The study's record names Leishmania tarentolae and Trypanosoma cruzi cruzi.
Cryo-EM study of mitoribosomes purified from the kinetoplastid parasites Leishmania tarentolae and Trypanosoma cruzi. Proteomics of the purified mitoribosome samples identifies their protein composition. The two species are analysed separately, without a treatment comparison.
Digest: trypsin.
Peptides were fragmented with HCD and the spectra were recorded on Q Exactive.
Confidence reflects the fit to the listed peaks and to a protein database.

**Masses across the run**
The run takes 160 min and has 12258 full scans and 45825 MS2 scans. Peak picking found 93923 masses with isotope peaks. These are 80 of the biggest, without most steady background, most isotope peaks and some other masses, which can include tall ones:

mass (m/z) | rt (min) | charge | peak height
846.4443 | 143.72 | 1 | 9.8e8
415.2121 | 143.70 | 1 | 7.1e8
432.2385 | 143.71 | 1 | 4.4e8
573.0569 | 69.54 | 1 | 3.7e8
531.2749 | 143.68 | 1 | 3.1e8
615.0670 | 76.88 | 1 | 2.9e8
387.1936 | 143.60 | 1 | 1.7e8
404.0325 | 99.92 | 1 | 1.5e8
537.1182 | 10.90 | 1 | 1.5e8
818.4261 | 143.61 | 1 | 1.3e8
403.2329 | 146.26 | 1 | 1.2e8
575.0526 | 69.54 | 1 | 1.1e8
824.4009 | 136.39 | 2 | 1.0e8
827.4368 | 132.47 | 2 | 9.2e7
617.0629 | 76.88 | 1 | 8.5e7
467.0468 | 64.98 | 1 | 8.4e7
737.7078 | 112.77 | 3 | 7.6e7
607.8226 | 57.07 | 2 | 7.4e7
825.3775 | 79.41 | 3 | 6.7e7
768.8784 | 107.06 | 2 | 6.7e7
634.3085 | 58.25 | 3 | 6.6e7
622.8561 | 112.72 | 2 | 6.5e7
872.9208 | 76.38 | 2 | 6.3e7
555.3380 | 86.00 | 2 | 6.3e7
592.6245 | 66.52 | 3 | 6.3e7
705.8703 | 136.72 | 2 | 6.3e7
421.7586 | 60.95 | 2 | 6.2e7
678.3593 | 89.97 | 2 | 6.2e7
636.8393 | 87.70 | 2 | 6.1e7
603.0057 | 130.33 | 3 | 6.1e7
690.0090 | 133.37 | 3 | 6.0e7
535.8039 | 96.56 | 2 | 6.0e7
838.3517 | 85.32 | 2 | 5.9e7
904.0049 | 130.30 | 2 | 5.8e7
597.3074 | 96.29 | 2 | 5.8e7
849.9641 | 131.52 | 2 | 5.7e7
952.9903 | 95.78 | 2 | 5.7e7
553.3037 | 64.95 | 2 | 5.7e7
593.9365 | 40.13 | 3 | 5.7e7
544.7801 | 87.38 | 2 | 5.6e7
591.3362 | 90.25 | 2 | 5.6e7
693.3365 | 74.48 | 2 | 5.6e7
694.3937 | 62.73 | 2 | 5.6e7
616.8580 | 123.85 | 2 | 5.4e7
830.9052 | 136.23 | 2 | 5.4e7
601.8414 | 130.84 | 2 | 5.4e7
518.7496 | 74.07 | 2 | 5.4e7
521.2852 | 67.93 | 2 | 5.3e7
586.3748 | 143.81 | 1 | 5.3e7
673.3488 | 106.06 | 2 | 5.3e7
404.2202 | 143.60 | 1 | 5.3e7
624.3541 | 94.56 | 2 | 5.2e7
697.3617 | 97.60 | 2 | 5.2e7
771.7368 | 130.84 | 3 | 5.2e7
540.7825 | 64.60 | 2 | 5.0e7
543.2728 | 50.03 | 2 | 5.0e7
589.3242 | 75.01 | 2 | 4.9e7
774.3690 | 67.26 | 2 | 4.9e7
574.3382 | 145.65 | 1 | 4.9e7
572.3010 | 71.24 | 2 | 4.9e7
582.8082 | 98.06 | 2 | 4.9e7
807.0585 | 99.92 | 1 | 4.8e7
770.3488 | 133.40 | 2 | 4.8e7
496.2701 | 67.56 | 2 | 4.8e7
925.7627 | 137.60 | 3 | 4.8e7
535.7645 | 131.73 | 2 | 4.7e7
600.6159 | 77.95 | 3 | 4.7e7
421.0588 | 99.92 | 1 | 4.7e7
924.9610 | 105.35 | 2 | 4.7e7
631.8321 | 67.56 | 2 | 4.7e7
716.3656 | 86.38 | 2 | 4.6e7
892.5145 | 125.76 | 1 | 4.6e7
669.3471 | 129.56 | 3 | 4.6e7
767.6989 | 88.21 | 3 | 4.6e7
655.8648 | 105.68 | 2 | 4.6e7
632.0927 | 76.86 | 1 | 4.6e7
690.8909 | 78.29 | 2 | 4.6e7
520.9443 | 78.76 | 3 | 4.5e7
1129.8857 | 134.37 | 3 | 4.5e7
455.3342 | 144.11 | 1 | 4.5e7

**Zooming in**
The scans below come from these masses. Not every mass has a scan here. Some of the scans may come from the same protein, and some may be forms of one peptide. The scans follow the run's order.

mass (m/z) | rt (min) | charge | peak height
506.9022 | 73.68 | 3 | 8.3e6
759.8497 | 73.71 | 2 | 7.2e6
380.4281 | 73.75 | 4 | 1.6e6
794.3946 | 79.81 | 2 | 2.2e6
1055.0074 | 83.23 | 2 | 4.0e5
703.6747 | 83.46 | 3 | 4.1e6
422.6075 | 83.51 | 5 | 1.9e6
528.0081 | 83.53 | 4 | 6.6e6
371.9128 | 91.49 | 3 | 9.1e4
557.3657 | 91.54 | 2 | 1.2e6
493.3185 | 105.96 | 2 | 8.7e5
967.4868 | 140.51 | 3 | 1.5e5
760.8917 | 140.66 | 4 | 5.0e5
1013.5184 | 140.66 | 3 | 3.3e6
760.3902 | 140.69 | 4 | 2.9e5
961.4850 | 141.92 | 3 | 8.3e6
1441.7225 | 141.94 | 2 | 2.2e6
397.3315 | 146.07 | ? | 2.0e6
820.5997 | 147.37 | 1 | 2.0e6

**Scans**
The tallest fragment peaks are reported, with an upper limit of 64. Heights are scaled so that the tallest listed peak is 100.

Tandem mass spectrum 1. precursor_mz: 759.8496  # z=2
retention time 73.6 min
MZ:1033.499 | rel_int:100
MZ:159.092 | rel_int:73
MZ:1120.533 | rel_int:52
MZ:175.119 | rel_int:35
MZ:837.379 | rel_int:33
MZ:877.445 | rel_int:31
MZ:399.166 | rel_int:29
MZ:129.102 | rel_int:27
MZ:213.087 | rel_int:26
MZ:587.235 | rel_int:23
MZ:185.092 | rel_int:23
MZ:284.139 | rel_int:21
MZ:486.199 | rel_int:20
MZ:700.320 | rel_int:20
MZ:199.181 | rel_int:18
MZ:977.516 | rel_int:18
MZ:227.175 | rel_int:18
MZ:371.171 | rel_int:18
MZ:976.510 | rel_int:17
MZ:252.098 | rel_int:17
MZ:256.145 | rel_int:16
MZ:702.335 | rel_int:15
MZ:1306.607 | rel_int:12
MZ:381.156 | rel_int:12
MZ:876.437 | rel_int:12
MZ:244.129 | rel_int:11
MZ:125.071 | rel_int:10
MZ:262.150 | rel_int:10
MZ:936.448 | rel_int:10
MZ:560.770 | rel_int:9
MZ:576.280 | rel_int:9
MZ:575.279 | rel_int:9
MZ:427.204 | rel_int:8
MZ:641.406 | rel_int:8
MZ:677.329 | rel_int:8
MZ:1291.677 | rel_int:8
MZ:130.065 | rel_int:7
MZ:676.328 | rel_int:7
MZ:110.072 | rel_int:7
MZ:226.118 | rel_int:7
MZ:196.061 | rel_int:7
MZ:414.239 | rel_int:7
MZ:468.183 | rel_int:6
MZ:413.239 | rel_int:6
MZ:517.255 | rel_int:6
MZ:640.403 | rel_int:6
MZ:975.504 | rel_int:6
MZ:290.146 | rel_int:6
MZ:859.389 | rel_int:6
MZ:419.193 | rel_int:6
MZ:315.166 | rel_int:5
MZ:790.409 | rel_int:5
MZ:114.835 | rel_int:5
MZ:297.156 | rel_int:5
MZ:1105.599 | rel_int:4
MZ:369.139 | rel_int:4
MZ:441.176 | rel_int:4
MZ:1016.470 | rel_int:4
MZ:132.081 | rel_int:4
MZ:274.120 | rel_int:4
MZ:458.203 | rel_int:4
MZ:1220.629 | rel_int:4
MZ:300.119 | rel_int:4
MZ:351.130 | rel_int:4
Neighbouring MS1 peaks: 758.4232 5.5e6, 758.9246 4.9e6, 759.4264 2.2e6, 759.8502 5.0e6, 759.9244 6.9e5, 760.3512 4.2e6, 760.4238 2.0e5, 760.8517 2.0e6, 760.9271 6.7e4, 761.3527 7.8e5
Peptide candidates:
* DPWSPVHIC[Carbamidomethyl]HDR - 99%
Identified fragments:
110.072: immonium H
159.092: immonium W
175.119: y1
185.092: a2
213.087: b2
256.145: int PW-CO
274.120: int WS
284.139: int PW
290.146: y2
371.171: a3
381.156: b3-H2O
399.166: b3
419.193: y6++
427.204: y3
458.203: a4
468.183: b4-H2O
486.199: b4
517.255: y8++
560.770: y9++
587.235: y4
700.320: y5
702.335: y11++
837.379: y6
936.448: y7
1016.470: y8-NH3
1033.499: y8
1120.533: y9
1306.607: y10

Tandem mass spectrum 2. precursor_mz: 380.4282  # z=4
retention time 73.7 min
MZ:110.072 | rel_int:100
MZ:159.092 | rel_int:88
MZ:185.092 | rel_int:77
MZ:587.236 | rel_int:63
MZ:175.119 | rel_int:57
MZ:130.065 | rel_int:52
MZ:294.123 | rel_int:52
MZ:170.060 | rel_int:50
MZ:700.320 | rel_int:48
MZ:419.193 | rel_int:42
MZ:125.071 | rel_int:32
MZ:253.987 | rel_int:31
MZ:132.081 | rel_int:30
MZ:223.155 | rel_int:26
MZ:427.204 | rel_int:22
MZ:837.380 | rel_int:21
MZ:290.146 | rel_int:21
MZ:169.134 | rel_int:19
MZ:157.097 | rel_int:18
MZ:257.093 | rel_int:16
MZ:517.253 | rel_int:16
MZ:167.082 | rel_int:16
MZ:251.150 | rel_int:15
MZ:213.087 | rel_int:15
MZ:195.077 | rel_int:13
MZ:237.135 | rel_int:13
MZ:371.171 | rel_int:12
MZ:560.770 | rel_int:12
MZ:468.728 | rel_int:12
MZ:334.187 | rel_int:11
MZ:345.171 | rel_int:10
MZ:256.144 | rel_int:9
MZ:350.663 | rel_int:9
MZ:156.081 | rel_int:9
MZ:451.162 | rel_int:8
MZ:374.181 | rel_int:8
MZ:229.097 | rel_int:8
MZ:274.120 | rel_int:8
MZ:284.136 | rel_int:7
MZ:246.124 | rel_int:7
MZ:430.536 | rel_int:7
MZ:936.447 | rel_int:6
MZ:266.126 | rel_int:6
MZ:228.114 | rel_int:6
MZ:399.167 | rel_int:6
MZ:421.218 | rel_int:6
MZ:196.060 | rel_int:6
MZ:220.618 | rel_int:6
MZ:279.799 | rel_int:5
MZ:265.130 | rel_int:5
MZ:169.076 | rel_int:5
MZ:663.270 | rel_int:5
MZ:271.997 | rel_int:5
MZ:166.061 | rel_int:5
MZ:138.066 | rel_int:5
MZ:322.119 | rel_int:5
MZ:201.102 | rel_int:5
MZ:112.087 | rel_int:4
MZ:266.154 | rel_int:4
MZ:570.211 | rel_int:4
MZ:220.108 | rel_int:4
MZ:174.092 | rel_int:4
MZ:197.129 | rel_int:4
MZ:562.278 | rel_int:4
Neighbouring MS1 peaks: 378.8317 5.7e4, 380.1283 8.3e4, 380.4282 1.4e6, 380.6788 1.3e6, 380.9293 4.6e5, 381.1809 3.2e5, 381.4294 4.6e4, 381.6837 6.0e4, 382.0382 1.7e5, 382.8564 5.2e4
The same neutral mass as scan 1, at another charge and at about the same time. The peaks in common include that scan's y3, y4, y5, y6, y6++, y7, y8++ and y9++.
Peptide candidates:
* DPWSPVHIC[Carbamidomethyl]HDR - 99%
Identified fragments:
110.072: immonium H
112.087: immonium R-NH3
159.092: immonium W
169.134: int PV-CO
175.119: y1
185.092: a2
195.077: b2-H2O
197.129: int PV
213.087: b2
223.155: int HI-CO
237.135: int VH
246.124: int WS-CO
251.150: int HI
274.120: int WS
279.799: y6+++
290.146: y2
294.123: y4++
334.187: int PVH
345.171: y8+++
350.663: y5++
371.171: a3
374.181: y9+++
399.167: b3
419.193: y6++
421.218: int SPVH
427.204: y3
468.728: y7++
517.253: y8++
560.770: y9++
570.211: y4-NH3
587.236: y4
700.320: y5
837.380: y6
936.447: y7

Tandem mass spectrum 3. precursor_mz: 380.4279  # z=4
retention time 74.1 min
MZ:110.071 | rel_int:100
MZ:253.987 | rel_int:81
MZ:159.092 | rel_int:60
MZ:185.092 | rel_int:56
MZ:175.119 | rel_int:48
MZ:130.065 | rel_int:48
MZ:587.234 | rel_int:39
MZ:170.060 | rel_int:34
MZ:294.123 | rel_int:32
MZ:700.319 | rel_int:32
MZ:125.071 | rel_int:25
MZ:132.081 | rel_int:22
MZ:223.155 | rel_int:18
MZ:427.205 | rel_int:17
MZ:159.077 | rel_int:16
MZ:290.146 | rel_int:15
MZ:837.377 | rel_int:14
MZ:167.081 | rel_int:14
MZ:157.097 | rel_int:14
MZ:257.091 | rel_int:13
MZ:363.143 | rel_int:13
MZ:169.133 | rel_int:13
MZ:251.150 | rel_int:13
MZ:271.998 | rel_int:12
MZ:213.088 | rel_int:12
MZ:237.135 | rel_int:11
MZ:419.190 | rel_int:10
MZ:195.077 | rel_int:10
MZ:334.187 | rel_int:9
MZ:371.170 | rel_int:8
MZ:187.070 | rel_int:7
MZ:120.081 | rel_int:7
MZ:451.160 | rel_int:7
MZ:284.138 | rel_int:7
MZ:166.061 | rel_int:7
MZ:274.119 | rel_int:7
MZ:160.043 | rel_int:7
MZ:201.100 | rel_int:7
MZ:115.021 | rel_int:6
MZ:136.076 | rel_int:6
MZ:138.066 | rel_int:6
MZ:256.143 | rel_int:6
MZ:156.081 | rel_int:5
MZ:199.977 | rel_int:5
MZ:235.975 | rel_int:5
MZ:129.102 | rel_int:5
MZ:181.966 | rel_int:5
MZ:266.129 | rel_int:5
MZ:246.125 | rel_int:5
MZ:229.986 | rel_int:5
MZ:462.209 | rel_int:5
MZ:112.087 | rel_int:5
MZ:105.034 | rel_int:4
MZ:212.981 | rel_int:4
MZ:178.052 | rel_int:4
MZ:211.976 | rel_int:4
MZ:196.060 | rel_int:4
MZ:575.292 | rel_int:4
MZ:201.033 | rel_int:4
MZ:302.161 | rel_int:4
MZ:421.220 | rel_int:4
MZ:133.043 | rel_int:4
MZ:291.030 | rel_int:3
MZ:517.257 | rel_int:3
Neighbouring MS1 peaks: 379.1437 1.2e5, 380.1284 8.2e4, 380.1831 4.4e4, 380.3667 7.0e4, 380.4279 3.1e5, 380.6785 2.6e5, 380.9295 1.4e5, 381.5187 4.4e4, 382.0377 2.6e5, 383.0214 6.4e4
The same precursor as scan 2 and at about the same time. Recurring here: that scan's y2, y3, y4, y4++, y5, y6, y6++ and y8++.
Peptide candidates:
* DPWSPVHIC[Carbamidomethyl]HDR - 99%
Identified fragments:
110.071: immonium H
112.087: immonium R-NH3
133.043: immonium C(cam)
159.092: immonium W
175.119: y1
185.092: a2
195.077: b2-H2O
213.088: b2
223.155: int HI-CO
237.135: int VH
246.125: int WS-CO
251.150: int HI
256.143: int PW-CO
274.119: int WS
284.138: int PW
290.146: y2
294.123: y4++
334.187: int PVH
371.170: a3
419.190: y6++
421.220: int SPVH
427.205: y3
517.257: y8++
587.234: y4
700.319: y5
837.377: y6

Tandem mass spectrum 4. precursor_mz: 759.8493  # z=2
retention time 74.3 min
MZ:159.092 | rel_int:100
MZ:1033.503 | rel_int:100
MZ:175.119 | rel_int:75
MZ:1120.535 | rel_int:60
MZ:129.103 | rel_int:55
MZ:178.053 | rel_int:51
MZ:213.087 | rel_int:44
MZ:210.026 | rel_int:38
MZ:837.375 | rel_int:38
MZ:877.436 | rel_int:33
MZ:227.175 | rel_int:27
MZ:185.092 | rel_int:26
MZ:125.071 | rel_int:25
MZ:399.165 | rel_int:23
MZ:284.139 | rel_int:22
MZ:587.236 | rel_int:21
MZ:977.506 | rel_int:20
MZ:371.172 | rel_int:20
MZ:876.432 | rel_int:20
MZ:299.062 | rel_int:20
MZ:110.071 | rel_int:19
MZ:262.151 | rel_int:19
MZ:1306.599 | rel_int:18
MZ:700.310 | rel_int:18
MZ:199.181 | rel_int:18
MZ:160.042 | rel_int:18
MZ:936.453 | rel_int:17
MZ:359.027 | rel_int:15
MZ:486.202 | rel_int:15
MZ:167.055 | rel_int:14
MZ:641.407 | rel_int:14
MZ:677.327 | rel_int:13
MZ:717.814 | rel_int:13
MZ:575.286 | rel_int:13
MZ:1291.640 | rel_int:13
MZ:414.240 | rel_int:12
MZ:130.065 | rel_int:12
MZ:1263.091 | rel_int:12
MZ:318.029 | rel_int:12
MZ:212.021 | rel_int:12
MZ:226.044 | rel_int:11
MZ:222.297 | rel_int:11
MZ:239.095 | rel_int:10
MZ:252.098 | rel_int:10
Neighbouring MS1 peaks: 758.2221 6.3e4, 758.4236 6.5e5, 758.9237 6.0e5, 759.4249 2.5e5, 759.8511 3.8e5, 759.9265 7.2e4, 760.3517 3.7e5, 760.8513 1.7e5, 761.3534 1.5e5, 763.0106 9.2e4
The same neutral mass as scan 2, in a different charge state. The peaks in common include that scan's b2, b3, y1, y4, y5, y6 and y7.
Peptide candidates:
* DPWSPVHIC[Carbamidomethyl]HDR - 99%
Identified fragments:
110.071: immonium H
159.092: immonium W
175.119: y1
185.092: a2
213.087: b2
284.139: int PW
371.172: a3
399.165: b3
486.202: b4
587.236: y4
700.310: y5
837.375: y6
936.453: y7
1033.503: y8
1120.535: y9
1306.599: y10

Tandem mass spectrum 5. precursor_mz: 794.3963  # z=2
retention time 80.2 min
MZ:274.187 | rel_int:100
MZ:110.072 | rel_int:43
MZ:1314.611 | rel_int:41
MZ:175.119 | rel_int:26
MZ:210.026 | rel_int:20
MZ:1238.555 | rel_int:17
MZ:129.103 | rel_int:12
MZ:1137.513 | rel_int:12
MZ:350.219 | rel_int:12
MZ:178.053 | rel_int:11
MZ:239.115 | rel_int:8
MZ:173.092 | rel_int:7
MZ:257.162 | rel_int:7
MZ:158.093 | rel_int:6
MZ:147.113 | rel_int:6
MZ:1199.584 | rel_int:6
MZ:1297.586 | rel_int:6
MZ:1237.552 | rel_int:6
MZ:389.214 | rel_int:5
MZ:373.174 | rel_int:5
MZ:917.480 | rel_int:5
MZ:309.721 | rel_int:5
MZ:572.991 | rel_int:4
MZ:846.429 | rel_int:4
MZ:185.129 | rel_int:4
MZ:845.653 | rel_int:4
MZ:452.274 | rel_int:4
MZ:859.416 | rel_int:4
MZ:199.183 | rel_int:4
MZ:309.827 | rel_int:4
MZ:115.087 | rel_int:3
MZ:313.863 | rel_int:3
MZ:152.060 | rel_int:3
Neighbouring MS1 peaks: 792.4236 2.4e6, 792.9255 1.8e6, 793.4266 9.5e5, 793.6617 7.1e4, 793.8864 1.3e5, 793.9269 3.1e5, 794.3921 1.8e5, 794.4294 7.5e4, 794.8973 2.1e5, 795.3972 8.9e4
Peptide candidates:
* TAEALQQRWDDVR - 99%
Identified fragments:
158.093: y1-NH3
173.092: b2
175.119: y1
185.129: int AL
257.162: y2-NH3
274.187: y2
373.174: b4
389.214: y3
846.429: y6
1199.584: b10
1297.586: b11-NH3
1314.611: b11

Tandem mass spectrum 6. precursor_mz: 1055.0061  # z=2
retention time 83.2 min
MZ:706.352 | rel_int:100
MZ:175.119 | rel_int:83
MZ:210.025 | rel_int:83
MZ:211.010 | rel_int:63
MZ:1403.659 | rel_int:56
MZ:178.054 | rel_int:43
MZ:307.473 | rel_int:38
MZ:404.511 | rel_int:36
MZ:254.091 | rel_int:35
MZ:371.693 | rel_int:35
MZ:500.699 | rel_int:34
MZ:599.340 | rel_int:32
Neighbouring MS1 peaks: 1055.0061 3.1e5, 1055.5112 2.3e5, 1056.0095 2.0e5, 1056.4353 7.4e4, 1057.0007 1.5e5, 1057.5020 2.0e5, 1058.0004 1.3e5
Peptide candidates:
* YLASRDPWSPVHIC[Carbamidomethyl]HDR - 60%
Identified fragments:
175.119: y1
706.352: b6
1403.659: y11

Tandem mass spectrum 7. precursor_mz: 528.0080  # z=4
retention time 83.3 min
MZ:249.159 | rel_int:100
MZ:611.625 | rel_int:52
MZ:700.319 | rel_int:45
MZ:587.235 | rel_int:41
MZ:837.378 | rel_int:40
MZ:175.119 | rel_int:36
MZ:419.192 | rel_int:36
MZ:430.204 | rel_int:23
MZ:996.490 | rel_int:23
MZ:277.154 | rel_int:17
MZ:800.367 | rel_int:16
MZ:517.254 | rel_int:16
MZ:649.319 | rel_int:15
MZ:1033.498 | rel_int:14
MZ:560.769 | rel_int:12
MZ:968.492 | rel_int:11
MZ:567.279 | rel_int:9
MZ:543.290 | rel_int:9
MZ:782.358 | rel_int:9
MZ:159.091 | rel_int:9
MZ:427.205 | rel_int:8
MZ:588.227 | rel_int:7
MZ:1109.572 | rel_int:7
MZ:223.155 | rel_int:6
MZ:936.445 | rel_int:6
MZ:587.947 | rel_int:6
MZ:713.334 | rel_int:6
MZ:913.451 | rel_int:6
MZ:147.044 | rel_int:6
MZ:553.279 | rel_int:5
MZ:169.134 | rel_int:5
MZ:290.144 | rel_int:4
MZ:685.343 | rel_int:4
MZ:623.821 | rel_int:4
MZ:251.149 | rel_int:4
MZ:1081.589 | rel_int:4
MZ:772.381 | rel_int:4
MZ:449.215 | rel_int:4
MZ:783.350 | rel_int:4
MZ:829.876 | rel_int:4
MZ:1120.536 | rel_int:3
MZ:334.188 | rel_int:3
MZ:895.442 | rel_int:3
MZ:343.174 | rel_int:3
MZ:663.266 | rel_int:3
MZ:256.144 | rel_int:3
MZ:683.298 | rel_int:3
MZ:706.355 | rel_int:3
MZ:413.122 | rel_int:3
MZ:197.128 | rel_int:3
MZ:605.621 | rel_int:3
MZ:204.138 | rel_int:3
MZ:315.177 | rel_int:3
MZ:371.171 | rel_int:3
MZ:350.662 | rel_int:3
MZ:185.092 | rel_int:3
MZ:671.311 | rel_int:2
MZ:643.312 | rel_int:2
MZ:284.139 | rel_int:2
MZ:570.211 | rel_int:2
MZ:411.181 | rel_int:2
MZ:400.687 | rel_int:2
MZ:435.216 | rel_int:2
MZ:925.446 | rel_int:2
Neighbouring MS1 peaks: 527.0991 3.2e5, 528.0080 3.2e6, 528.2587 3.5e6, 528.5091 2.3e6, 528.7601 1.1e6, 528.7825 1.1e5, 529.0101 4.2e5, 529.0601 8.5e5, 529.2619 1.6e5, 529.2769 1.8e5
Against scan 1, this peptide measures about 590.32 Da heavier. The peaks in common include that scan's y5, y6, y6++, y7, y8, y8++, y9 and y9++.
Peptide candidates:
* YLASRDPWSPVHIC[Carbamidomethyl]HDR - 99%
Identified fragments:
159.091: immonium W
169.134: int PV-CO
175.119: y1
185.092: int SP
197.128: int PV
223.155: int HI-CO
249.159: a2
251.149: int HI
256.144: int PW-CO
277.154: b2
284.139: int PW
290.144: y2
315.177: int ASR
334.188: int PVH
350.662: y5++
371.171: int PWS
411.181: int HIC[Carbamidomethyl]
413.122: int C[Carbamidomethyl]HD
419.192: y6++
427.205: y3
430.204: int ASRD
517.254: y8++
560.769: y9++
570.211: y4-NH3
587.235: y4
587.947: y14+++
611.625: y15+++
649.319: y16+++
683.298: y5-NH3
700.319: y5
706.355: b6
837.378: y6
936.445: y7
1033.498: y8
1120.536: y9

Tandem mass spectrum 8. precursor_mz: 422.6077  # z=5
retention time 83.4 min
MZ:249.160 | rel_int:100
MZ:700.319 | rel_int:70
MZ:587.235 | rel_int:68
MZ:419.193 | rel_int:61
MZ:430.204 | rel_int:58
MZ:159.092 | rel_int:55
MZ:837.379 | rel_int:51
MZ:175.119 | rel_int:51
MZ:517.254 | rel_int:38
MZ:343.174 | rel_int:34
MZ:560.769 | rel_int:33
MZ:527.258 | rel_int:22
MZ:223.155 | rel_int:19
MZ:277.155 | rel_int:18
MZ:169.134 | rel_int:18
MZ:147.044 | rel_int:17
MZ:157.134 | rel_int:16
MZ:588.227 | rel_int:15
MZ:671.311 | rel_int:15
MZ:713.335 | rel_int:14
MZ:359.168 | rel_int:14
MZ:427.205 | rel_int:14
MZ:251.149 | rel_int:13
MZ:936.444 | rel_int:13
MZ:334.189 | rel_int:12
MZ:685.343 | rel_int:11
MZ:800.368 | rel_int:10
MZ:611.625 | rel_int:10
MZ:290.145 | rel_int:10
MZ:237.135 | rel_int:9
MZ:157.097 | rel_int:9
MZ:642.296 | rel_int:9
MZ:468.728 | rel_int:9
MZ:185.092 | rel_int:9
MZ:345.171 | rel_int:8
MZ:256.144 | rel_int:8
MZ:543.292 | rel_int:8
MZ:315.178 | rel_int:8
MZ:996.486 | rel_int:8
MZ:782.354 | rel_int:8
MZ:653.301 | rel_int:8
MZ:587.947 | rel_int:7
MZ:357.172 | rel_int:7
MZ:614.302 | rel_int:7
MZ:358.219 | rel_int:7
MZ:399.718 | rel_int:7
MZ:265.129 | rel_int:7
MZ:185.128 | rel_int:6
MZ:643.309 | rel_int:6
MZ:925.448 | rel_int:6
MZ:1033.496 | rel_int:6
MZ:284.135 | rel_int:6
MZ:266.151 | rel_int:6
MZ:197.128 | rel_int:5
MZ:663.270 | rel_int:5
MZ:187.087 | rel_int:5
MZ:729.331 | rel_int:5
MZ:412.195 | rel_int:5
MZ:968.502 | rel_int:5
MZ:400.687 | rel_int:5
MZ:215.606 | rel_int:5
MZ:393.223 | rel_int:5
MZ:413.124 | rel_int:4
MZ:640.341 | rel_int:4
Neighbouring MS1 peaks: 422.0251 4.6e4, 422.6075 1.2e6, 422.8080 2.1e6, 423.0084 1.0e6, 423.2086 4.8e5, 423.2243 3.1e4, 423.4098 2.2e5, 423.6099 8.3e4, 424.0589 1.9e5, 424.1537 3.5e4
The same neutral mass as scan 7, in a different charge state and at about the same time. The peaks in common include that scan's y6, y6++, y7, y8, y8++, y9++, y14+++ and y15+++.
Peptide candidates:
* YLASRDPWSPVHIC[Carbamidomethyl]HDR - 99%
Identified fragments:
157.097: int SP-CO
157.134: int LA-CO
159.092: immonium W
169.134: int PV-CO
175.119: y1
185.092: int SP
185.128: int LA
197.128: int PV
223.155: int HI-CO
237.135: int VH
249.160: a2
251.149: int HI
277.155: b2
290.145: y2
315.178: int ASR
334.189: int PVH
345.171: y8+++
359.168: int SRD
413.124: int C[Carbamidomethyl]HD
419.193: y6++
427.205: y3
430.204: int ASRD
468.728: y7++
517.254: y8++
560.769: y9++
587.235: y4
587.947: y14+++
611.625: y15+++
700.319: y5
837.379: y6
936.444: y7
1033.496: y8

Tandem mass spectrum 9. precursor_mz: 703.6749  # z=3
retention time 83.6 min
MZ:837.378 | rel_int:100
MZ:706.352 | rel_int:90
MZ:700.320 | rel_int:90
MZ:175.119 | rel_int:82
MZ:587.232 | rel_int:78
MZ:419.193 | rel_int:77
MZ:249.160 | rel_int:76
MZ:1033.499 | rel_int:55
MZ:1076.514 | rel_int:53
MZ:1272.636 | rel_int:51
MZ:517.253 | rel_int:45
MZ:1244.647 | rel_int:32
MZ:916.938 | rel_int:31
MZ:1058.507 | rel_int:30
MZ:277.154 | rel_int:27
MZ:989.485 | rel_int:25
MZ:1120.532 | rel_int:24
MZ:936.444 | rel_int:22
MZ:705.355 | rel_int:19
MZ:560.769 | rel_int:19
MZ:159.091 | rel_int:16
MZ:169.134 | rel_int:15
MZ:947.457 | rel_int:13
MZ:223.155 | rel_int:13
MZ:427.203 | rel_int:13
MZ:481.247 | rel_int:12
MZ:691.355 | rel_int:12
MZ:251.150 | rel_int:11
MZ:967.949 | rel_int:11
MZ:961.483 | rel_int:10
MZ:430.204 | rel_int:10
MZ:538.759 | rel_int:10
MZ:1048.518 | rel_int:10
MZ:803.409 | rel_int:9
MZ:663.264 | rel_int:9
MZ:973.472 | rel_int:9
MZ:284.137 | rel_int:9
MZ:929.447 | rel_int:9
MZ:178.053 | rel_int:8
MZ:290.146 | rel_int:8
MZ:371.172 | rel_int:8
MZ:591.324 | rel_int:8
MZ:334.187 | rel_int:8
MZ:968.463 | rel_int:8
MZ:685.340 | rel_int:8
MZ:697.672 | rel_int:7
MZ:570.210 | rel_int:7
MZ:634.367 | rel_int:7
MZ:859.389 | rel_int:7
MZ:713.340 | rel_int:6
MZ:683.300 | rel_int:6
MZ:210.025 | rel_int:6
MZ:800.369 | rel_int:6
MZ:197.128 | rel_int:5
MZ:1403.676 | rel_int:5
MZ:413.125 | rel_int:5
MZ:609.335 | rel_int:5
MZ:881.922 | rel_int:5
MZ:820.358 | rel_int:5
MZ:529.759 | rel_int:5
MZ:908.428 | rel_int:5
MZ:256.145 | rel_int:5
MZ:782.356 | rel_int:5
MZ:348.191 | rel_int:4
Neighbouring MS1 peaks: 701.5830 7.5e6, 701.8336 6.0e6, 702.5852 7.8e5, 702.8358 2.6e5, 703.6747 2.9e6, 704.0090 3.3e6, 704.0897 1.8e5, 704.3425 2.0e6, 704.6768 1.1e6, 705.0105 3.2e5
The same neutral mass as scan 7, in a different charge state and at about the same time. The peaks in common include scan 7's y5, y6, y6++, y7, y8, y8++, y9 and y9++.
Peptide candidates:
* YLASRDPWSPVHIC[Carbamidomethyl]HDR - 99%
Identified fragments:
159.091: immonium W
169.134: int PV-CO
175.119: y1
197.128: int PV
223.155: int HI-CO
249.160: a2
251.150: int HI
256.145: int PW-CO
277.154: b2
284.137: int PW
290.146: y2
334.187: int PVH
348.191: b3
371.172: int PWS
413.125: int C[Carbamidomethyl]HD
419.193: y6++
427.203: y3
430.204: int ASRD
517.253: y8++
529.759: b9-H2O++
538.759: b9++
560.769: y9++
570.210: y4-NH3
587.232: y4
591.324: b5
697.672: prec-H2O+++
700.320: y5
705.355: b12++
706.352: b6
803.409: b7
820.358: y6-NH3
837.378: y6
908.428: y15-NH3++
916.938: y15++
936.444: y7
961.483: a8
967.949: b16++
973.472: y16++
989.485: b8
1033.499: y8
1048.518: a9
1058.507: b9-H2O
1076.514: b9
1120.532: y9
1244.647: a11
1272.636: b11

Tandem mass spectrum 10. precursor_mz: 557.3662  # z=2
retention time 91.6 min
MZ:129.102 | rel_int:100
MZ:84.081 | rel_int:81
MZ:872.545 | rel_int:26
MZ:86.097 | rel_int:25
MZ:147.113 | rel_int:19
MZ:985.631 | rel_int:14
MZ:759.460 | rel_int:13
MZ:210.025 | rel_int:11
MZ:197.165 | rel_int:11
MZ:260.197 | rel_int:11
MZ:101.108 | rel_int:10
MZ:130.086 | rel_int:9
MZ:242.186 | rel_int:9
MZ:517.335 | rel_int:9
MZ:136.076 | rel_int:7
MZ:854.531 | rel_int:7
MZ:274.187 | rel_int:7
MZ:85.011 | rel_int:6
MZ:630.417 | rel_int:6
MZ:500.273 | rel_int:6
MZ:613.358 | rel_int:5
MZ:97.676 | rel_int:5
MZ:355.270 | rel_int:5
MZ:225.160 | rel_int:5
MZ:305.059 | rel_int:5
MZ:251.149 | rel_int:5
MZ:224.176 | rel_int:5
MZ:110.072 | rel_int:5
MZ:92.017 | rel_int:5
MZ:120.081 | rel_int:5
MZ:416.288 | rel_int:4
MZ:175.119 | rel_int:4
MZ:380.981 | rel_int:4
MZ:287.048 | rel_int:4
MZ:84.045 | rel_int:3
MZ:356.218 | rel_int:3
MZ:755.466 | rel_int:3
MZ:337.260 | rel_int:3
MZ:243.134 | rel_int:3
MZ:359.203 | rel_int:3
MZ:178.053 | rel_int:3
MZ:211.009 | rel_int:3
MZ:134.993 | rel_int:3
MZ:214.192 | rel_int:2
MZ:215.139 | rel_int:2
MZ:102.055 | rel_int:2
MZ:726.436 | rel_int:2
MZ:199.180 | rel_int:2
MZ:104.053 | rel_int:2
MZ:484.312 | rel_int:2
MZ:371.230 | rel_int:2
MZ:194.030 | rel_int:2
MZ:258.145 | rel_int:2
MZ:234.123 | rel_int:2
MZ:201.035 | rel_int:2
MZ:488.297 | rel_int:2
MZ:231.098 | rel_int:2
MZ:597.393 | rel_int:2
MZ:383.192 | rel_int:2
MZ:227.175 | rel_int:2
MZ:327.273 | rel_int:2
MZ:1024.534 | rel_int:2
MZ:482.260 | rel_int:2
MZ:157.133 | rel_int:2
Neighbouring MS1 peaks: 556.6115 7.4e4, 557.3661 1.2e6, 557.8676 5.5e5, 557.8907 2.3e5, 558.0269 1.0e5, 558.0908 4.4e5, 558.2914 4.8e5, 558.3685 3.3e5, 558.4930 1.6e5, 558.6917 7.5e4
Peptide candidates:
* KLIEITGVLK - 99%
Identified fragments:
84.045: immonium E-H2O
84.081: immonium K-NH3
86.097: immonium L/I
101.108: a1
102.055: immonium E
129.102: y1-H2O
130.086: y1-NH3
147.113: y1
214.192: a2
224.176: b2-H2O
225.160: b2-NH3
242.186: b2
258.145: int TGV
260.197: y2
327.273: a3
337.260: b3-H2O
355.270: b3
356.218: int LIE
371.230: y7-H2O++
416.288: y4
484.312: b4
517.335: y5
597.393: b5
630.417: y6
755.466: b7
759.460: y7
854.531: b8
872.545: y8
985.631: y9

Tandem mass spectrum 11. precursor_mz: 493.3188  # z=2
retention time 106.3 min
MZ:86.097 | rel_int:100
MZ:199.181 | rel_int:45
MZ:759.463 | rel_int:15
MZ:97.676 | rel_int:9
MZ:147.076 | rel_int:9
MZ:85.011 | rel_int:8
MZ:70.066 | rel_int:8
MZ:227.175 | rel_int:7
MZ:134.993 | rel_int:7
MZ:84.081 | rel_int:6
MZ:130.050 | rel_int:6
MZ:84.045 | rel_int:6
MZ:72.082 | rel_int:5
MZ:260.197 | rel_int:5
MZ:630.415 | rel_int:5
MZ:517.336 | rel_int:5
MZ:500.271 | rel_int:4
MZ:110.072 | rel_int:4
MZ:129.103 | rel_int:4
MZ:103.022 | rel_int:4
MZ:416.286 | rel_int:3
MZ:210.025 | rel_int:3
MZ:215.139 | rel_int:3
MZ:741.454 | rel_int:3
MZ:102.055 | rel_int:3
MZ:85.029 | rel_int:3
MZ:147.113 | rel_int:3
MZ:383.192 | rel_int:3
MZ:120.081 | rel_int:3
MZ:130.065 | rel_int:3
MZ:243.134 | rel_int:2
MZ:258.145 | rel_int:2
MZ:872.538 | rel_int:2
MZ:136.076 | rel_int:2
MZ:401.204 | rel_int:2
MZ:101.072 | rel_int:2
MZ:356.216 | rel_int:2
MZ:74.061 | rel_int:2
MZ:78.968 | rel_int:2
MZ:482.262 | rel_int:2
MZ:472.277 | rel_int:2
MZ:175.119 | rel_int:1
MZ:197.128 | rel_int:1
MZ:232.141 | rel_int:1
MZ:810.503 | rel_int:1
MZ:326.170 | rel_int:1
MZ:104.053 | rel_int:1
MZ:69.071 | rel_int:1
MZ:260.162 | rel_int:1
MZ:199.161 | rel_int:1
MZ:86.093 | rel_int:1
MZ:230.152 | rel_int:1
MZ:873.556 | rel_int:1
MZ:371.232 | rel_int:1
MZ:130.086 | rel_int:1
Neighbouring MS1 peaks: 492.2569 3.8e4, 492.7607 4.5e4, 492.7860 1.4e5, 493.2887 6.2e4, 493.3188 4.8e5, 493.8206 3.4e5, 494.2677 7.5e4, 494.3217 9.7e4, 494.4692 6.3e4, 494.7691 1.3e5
Compared with scan 10, the neutral mass is about 128.09 Da lighter. Shared peaks include that scan's y1, y2, y4, y5, y6, y7 and y8. Shifted by that mass: scan 10's b3 to 227.175 (b2 here), b4 to 356.216 (b3 here).
Peptide candidates:
* LIEITGVLK - 99%
Identified fragments:
72.082: immonium V
74.061: immonium T
84.045: immonium E-H2O
84.081: immonium K-NH3
86.097: immonium L/I
102.055: immonium E
129.103: y1-H2O
130.086: y1-NH3
147.113: y1
197.128: int IT-H2O
199.181: a2
215.139: int IT
227.175: b2
243.134: int IE
258.145: int TGV
260.197: y2
356.216: b3
371.232: y7-H2O++
401.204: int EITG
416.286: y4
517.336: y5
630.415: y6
741.454: y7-H2O
759.463: y7
872.538: y8

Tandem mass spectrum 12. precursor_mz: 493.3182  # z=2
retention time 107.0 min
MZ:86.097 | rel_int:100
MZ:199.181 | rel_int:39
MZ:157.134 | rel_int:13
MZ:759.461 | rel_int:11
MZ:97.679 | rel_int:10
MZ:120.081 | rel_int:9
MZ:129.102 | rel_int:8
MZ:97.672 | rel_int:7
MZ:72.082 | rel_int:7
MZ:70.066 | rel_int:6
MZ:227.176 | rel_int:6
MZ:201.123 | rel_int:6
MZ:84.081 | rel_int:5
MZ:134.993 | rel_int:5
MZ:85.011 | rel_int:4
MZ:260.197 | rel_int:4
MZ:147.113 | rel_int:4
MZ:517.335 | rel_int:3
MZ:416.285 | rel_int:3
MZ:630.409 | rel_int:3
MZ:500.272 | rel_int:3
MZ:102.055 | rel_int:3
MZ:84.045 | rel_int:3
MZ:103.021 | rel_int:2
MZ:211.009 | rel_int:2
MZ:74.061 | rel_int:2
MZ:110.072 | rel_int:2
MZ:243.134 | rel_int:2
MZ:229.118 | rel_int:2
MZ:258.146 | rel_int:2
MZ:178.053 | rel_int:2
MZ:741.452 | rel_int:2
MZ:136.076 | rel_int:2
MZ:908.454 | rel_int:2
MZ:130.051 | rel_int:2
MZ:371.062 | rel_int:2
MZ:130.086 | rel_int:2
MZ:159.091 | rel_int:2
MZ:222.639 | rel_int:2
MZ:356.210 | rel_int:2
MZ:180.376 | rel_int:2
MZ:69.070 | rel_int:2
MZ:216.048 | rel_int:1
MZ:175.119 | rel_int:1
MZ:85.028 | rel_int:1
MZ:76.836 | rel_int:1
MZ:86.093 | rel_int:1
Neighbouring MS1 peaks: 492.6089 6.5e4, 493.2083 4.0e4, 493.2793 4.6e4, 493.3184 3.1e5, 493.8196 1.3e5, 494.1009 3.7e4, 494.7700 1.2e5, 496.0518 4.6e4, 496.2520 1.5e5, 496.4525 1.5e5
Same precursor as scan 11. Recurring here: scan 11's b2, y1, y2, y4, y5 and y7.
Peptide candidates:
* LIEITGVLK - 99%
Identified fragments:
72.082: immonium V
74.061: immonium T
84.045: immonium E-H2O
84.081: immonium K-NH3
86.097: immonium L/I
102.055: immonium E
129.102: y1-H2O
130.086: y1-NH3
147.113: y1
199.181: a2
227.176: b2
243.134: int IE
258.146: int TGV
260.197: y2
416.285: y4
517.335: y5
741.452: y7-H2O
759.461: y7

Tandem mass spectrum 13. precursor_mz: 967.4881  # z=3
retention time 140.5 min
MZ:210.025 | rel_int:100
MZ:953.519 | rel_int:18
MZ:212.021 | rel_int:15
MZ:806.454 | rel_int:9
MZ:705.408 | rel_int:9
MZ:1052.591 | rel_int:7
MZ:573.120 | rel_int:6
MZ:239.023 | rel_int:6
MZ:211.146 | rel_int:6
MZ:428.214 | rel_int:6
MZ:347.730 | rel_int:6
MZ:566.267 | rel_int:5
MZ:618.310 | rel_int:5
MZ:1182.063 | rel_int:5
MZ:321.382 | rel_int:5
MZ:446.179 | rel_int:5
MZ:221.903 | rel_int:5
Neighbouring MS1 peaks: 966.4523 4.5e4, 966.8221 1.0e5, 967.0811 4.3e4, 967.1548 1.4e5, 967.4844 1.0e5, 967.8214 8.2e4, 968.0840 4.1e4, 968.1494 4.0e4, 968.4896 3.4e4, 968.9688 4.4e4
Peptide candidates:
* TTTGSVAPTQEVAQQAM[Oxidation]EVFTGAAAFLR selected as M+2 - 60%
Identified fragments:
428.214: int QEVA
618.310: b7
705.408: y7
806.454: y8
953.519: y9
1052.591: y10

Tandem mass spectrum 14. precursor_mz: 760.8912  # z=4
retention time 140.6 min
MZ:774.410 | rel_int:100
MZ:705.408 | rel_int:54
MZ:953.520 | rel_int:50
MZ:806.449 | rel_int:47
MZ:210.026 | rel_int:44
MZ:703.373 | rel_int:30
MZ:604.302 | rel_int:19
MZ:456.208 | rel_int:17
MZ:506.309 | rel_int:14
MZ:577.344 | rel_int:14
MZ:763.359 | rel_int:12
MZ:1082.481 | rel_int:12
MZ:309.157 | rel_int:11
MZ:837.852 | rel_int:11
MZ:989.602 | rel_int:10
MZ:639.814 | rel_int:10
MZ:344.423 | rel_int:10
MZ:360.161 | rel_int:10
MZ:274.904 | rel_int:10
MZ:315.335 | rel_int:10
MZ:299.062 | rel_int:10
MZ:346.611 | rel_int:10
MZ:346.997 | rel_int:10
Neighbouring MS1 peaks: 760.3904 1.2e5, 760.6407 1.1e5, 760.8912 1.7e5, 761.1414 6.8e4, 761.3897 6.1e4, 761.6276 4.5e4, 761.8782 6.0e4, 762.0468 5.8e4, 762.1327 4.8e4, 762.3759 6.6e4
Peptide candidates:
* RTTTGSVAPTQEVAQQAMEVFTGAAAFLR selected as M+2 - 90%
Identified fragments:
360.161: int MEV
456.208: int PTQE
506.309: y4
577.344: y5
604.302: b6
703.373: b7
705.408: y7
774.410: b8
806.449: y8
953.520: y9

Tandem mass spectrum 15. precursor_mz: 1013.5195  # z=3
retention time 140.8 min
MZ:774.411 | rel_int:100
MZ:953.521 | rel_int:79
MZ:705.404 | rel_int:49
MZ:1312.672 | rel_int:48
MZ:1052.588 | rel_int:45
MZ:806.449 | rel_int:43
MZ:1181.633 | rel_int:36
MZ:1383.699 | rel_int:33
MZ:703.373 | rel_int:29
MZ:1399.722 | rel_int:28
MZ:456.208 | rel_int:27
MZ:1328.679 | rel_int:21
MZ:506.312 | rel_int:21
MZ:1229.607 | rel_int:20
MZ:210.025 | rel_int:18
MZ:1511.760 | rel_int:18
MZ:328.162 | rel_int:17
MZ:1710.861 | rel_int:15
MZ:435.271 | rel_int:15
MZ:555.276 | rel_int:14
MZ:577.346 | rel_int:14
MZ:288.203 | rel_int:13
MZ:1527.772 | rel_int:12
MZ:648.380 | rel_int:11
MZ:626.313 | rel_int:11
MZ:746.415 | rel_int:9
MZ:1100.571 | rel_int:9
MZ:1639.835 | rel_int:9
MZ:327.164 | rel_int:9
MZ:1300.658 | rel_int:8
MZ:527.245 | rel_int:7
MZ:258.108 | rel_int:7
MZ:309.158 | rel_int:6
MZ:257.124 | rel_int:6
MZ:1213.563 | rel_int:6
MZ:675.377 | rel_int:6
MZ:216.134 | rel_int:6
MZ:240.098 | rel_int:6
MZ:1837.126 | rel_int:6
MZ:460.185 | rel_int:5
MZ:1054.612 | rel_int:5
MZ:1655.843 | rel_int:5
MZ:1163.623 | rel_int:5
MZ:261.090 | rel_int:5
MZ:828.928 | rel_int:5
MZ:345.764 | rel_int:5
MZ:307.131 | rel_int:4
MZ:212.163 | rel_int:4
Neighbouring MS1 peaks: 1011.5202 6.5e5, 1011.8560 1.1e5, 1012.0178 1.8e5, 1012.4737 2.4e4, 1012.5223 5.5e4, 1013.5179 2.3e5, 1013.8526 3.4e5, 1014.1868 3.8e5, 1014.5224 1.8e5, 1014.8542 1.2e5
Peptide candidates:
* RTTTGSVAPTQEVAQQAMEVFTGAAAFLR - 99%
Identified fragments:
240.098: int QE-H2O
257.124: int QQ
258.108: int QE
261.090: int ME
288.203: y2
309.158: int PTQ-H2O
327.164: int PTQ
328.162: int AQQ
435.271: y3
456.208: int PTQE
460.185: int QAME
506.312: y4
555.276: int PTQEV
577.346: y5
626.313: int PTQEVA
648.380: y6
675.377: a7
703.373: b7
705.404: y7
746.415: a8
774.411: b8
806.449: y8
953.521: y9
1052.588: y10
1100.571: b11
1163.623: y11-H2O
1181.633: y11
1229.607: b12
1312.672: y12
1328.679: b13
1383.699: y13
1399.722: b14
1511.760: y14
1527.772: b15
1639.835: y15
1655.843: b16
1710.861: y16

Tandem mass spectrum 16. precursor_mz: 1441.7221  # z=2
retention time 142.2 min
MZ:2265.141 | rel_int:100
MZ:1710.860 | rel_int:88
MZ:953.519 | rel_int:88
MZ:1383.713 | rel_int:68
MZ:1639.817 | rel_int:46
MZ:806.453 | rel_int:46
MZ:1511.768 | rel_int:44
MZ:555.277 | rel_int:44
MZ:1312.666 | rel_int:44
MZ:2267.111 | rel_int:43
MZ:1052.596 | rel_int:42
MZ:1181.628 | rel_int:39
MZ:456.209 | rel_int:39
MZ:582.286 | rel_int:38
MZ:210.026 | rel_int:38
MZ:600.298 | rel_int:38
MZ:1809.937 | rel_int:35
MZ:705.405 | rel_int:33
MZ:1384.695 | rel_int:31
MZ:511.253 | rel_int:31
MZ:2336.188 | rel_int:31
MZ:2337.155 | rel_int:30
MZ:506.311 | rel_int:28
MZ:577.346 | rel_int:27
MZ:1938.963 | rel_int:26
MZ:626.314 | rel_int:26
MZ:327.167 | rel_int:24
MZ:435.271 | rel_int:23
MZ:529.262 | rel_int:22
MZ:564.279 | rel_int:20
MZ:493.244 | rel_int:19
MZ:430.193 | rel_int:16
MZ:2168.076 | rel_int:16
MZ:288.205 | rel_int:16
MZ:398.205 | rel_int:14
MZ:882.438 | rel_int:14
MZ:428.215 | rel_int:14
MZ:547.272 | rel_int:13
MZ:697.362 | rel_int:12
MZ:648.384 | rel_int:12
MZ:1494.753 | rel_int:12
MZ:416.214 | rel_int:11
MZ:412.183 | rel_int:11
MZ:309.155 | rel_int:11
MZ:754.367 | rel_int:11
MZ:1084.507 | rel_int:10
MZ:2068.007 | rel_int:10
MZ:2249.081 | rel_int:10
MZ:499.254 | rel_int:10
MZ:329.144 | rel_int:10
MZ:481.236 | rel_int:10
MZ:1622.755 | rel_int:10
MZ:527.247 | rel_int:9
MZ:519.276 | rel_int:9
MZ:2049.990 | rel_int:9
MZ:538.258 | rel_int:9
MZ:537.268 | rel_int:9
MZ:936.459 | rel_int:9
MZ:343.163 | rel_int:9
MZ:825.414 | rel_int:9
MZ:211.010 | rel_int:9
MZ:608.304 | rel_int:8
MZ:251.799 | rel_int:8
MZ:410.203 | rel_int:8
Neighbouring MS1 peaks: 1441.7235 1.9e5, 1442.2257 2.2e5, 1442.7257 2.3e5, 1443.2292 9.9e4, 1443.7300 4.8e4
Compared with scan 15, this peptide measures about 156.11 Da lighter. The peaks in common include that scan's y9, y10, y11, y12, y13, y14, y15 and y16. Moved by the same mass: that scan's b7 to 547.272 (b6 here).
Peptide candidates:
* TTTGSVAPTQEVAQQAMEVFTGAAAFLR - 99%
Identified fragments:
288.205: y2
309.155: int PTQ-H2O
327.167: int PTQ
343.163: b4-H2O
398.205: int APTQ
428.215: int QEVA
430.193: b5-H2O
435.271: y3
456.209: int PTQE
506.311: y4
519.276: a6
529.262: b6-H2O
547.272: b6
555.277: int PTQEV
577.346: y5
600.298: b7-H2O
626.314: int PTQEVA
648.384: y6
697.362: b8-H2O
705.405: y7
806.453: y8
953.519: y9
1052.596: y10
1181.628: y11
1312.666: y12
1383.713: y13
1494.753: y14-NH3
1511.768: y14
1639.817: y15
1710.860: y16
1809.937: y17
1938.963: y18
2049.990: y19-NH3
2168.076: y20
2265.141: y21
2336.188: y22

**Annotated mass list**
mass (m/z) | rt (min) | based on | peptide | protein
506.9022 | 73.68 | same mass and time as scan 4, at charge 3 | DPWSPVHIC[Carbamidomethyl]HDR | Uncharacterized protein (A0A640KC04)
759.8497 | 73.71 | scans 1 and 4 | DPWSPVHIC[Carbamidomethyl]HDR | Uncharacterized protein (A0A640KC04)
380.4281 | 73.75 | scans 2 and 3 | DPWSPVHIC[Carbamidomethyl]HDR | Uncharacterized protein (A0A640KC04)
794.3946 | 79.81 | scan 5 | TAEALQQRWDDVR | Uncharacterized protein (A0A640KC04)
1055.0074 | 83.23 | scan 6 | YLASRDPWSPVHIC[Carbamidomethyl]HDR (uncertain) | Uncharacterized protein (A0A640KC04), if the peptide is right
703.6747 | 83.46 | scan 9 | YLASRDPWSPVHIC[Carbamidomethyl]HDR | Uncharacterized protein (A0A640KC04)
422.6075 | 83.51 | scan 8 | YLASRDPWSPVHIC[Carbamidomethyl]HDR | Uncharacterized protein (A0A640KC04)
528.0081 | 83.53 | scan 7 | YLASRDPWSPVHIC[Carbamidomethyl]HDR | Uncharacterized protein (A0A640KC04)
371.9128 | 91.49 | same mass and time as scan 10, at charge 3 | KLIEITGVLK | Uncharacterized protein (A0A640KC04)
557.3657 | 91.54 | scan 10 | KLIEITGVLK | Uncharacterized protein (A0A640KC04)
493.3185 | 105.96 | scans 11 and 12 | LIEITGVLK | Uncharacterized protein (A0A640KC04)
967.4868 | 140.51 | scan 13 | TTTGSVAPTQEVAQQAM[Oxidation]EVFTGAAAFLR selected as M+2 (uncertain) | Uncharacterized protein (A0A640KC04), if the peptide is right
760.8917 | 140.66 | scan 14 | RTTTGSVAPTQEVAQQAMEVFTGAAAFLR selected as M+2 | Uncharacterized protein (A0A640KC04)
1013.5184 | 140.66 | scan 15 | RTTTGSVAPTQEVAQQAMEVFTGAAAFLR | Uncharacterized protein (A0A640KC04)
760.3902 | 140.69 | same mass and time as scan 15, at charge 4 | RTTTGSVAPTQEVAQQAMEVFTGAAAFLR | Uncharacterized protein (A0A640KC04)
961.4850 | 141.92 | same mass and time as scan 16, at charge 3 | TTTGSVAPTQEVAQQAMEVFTGAAAFLR | Uncharacterized protein (A0A640KC04)
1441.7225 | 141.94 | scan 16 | TTTGSVAPTQEVAQQAMEVFTGAAAFLR | Uncharacterized protein (A0A640KC04)
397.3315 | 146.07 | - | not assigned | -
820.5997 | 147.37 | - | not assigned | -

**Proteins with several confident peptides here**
- Scans 1, 2, 3, 4, 5, 7, 8, 9, 10, 11, 12, 14, 15 and 16: 7 peptides of Uncharacterized protein (LtaPh_1504100, A0A640KC04). These scans cover residues 386-402, 464-486 and 493-521 of its 686 residues. Scans 6 and 13 may belong here too.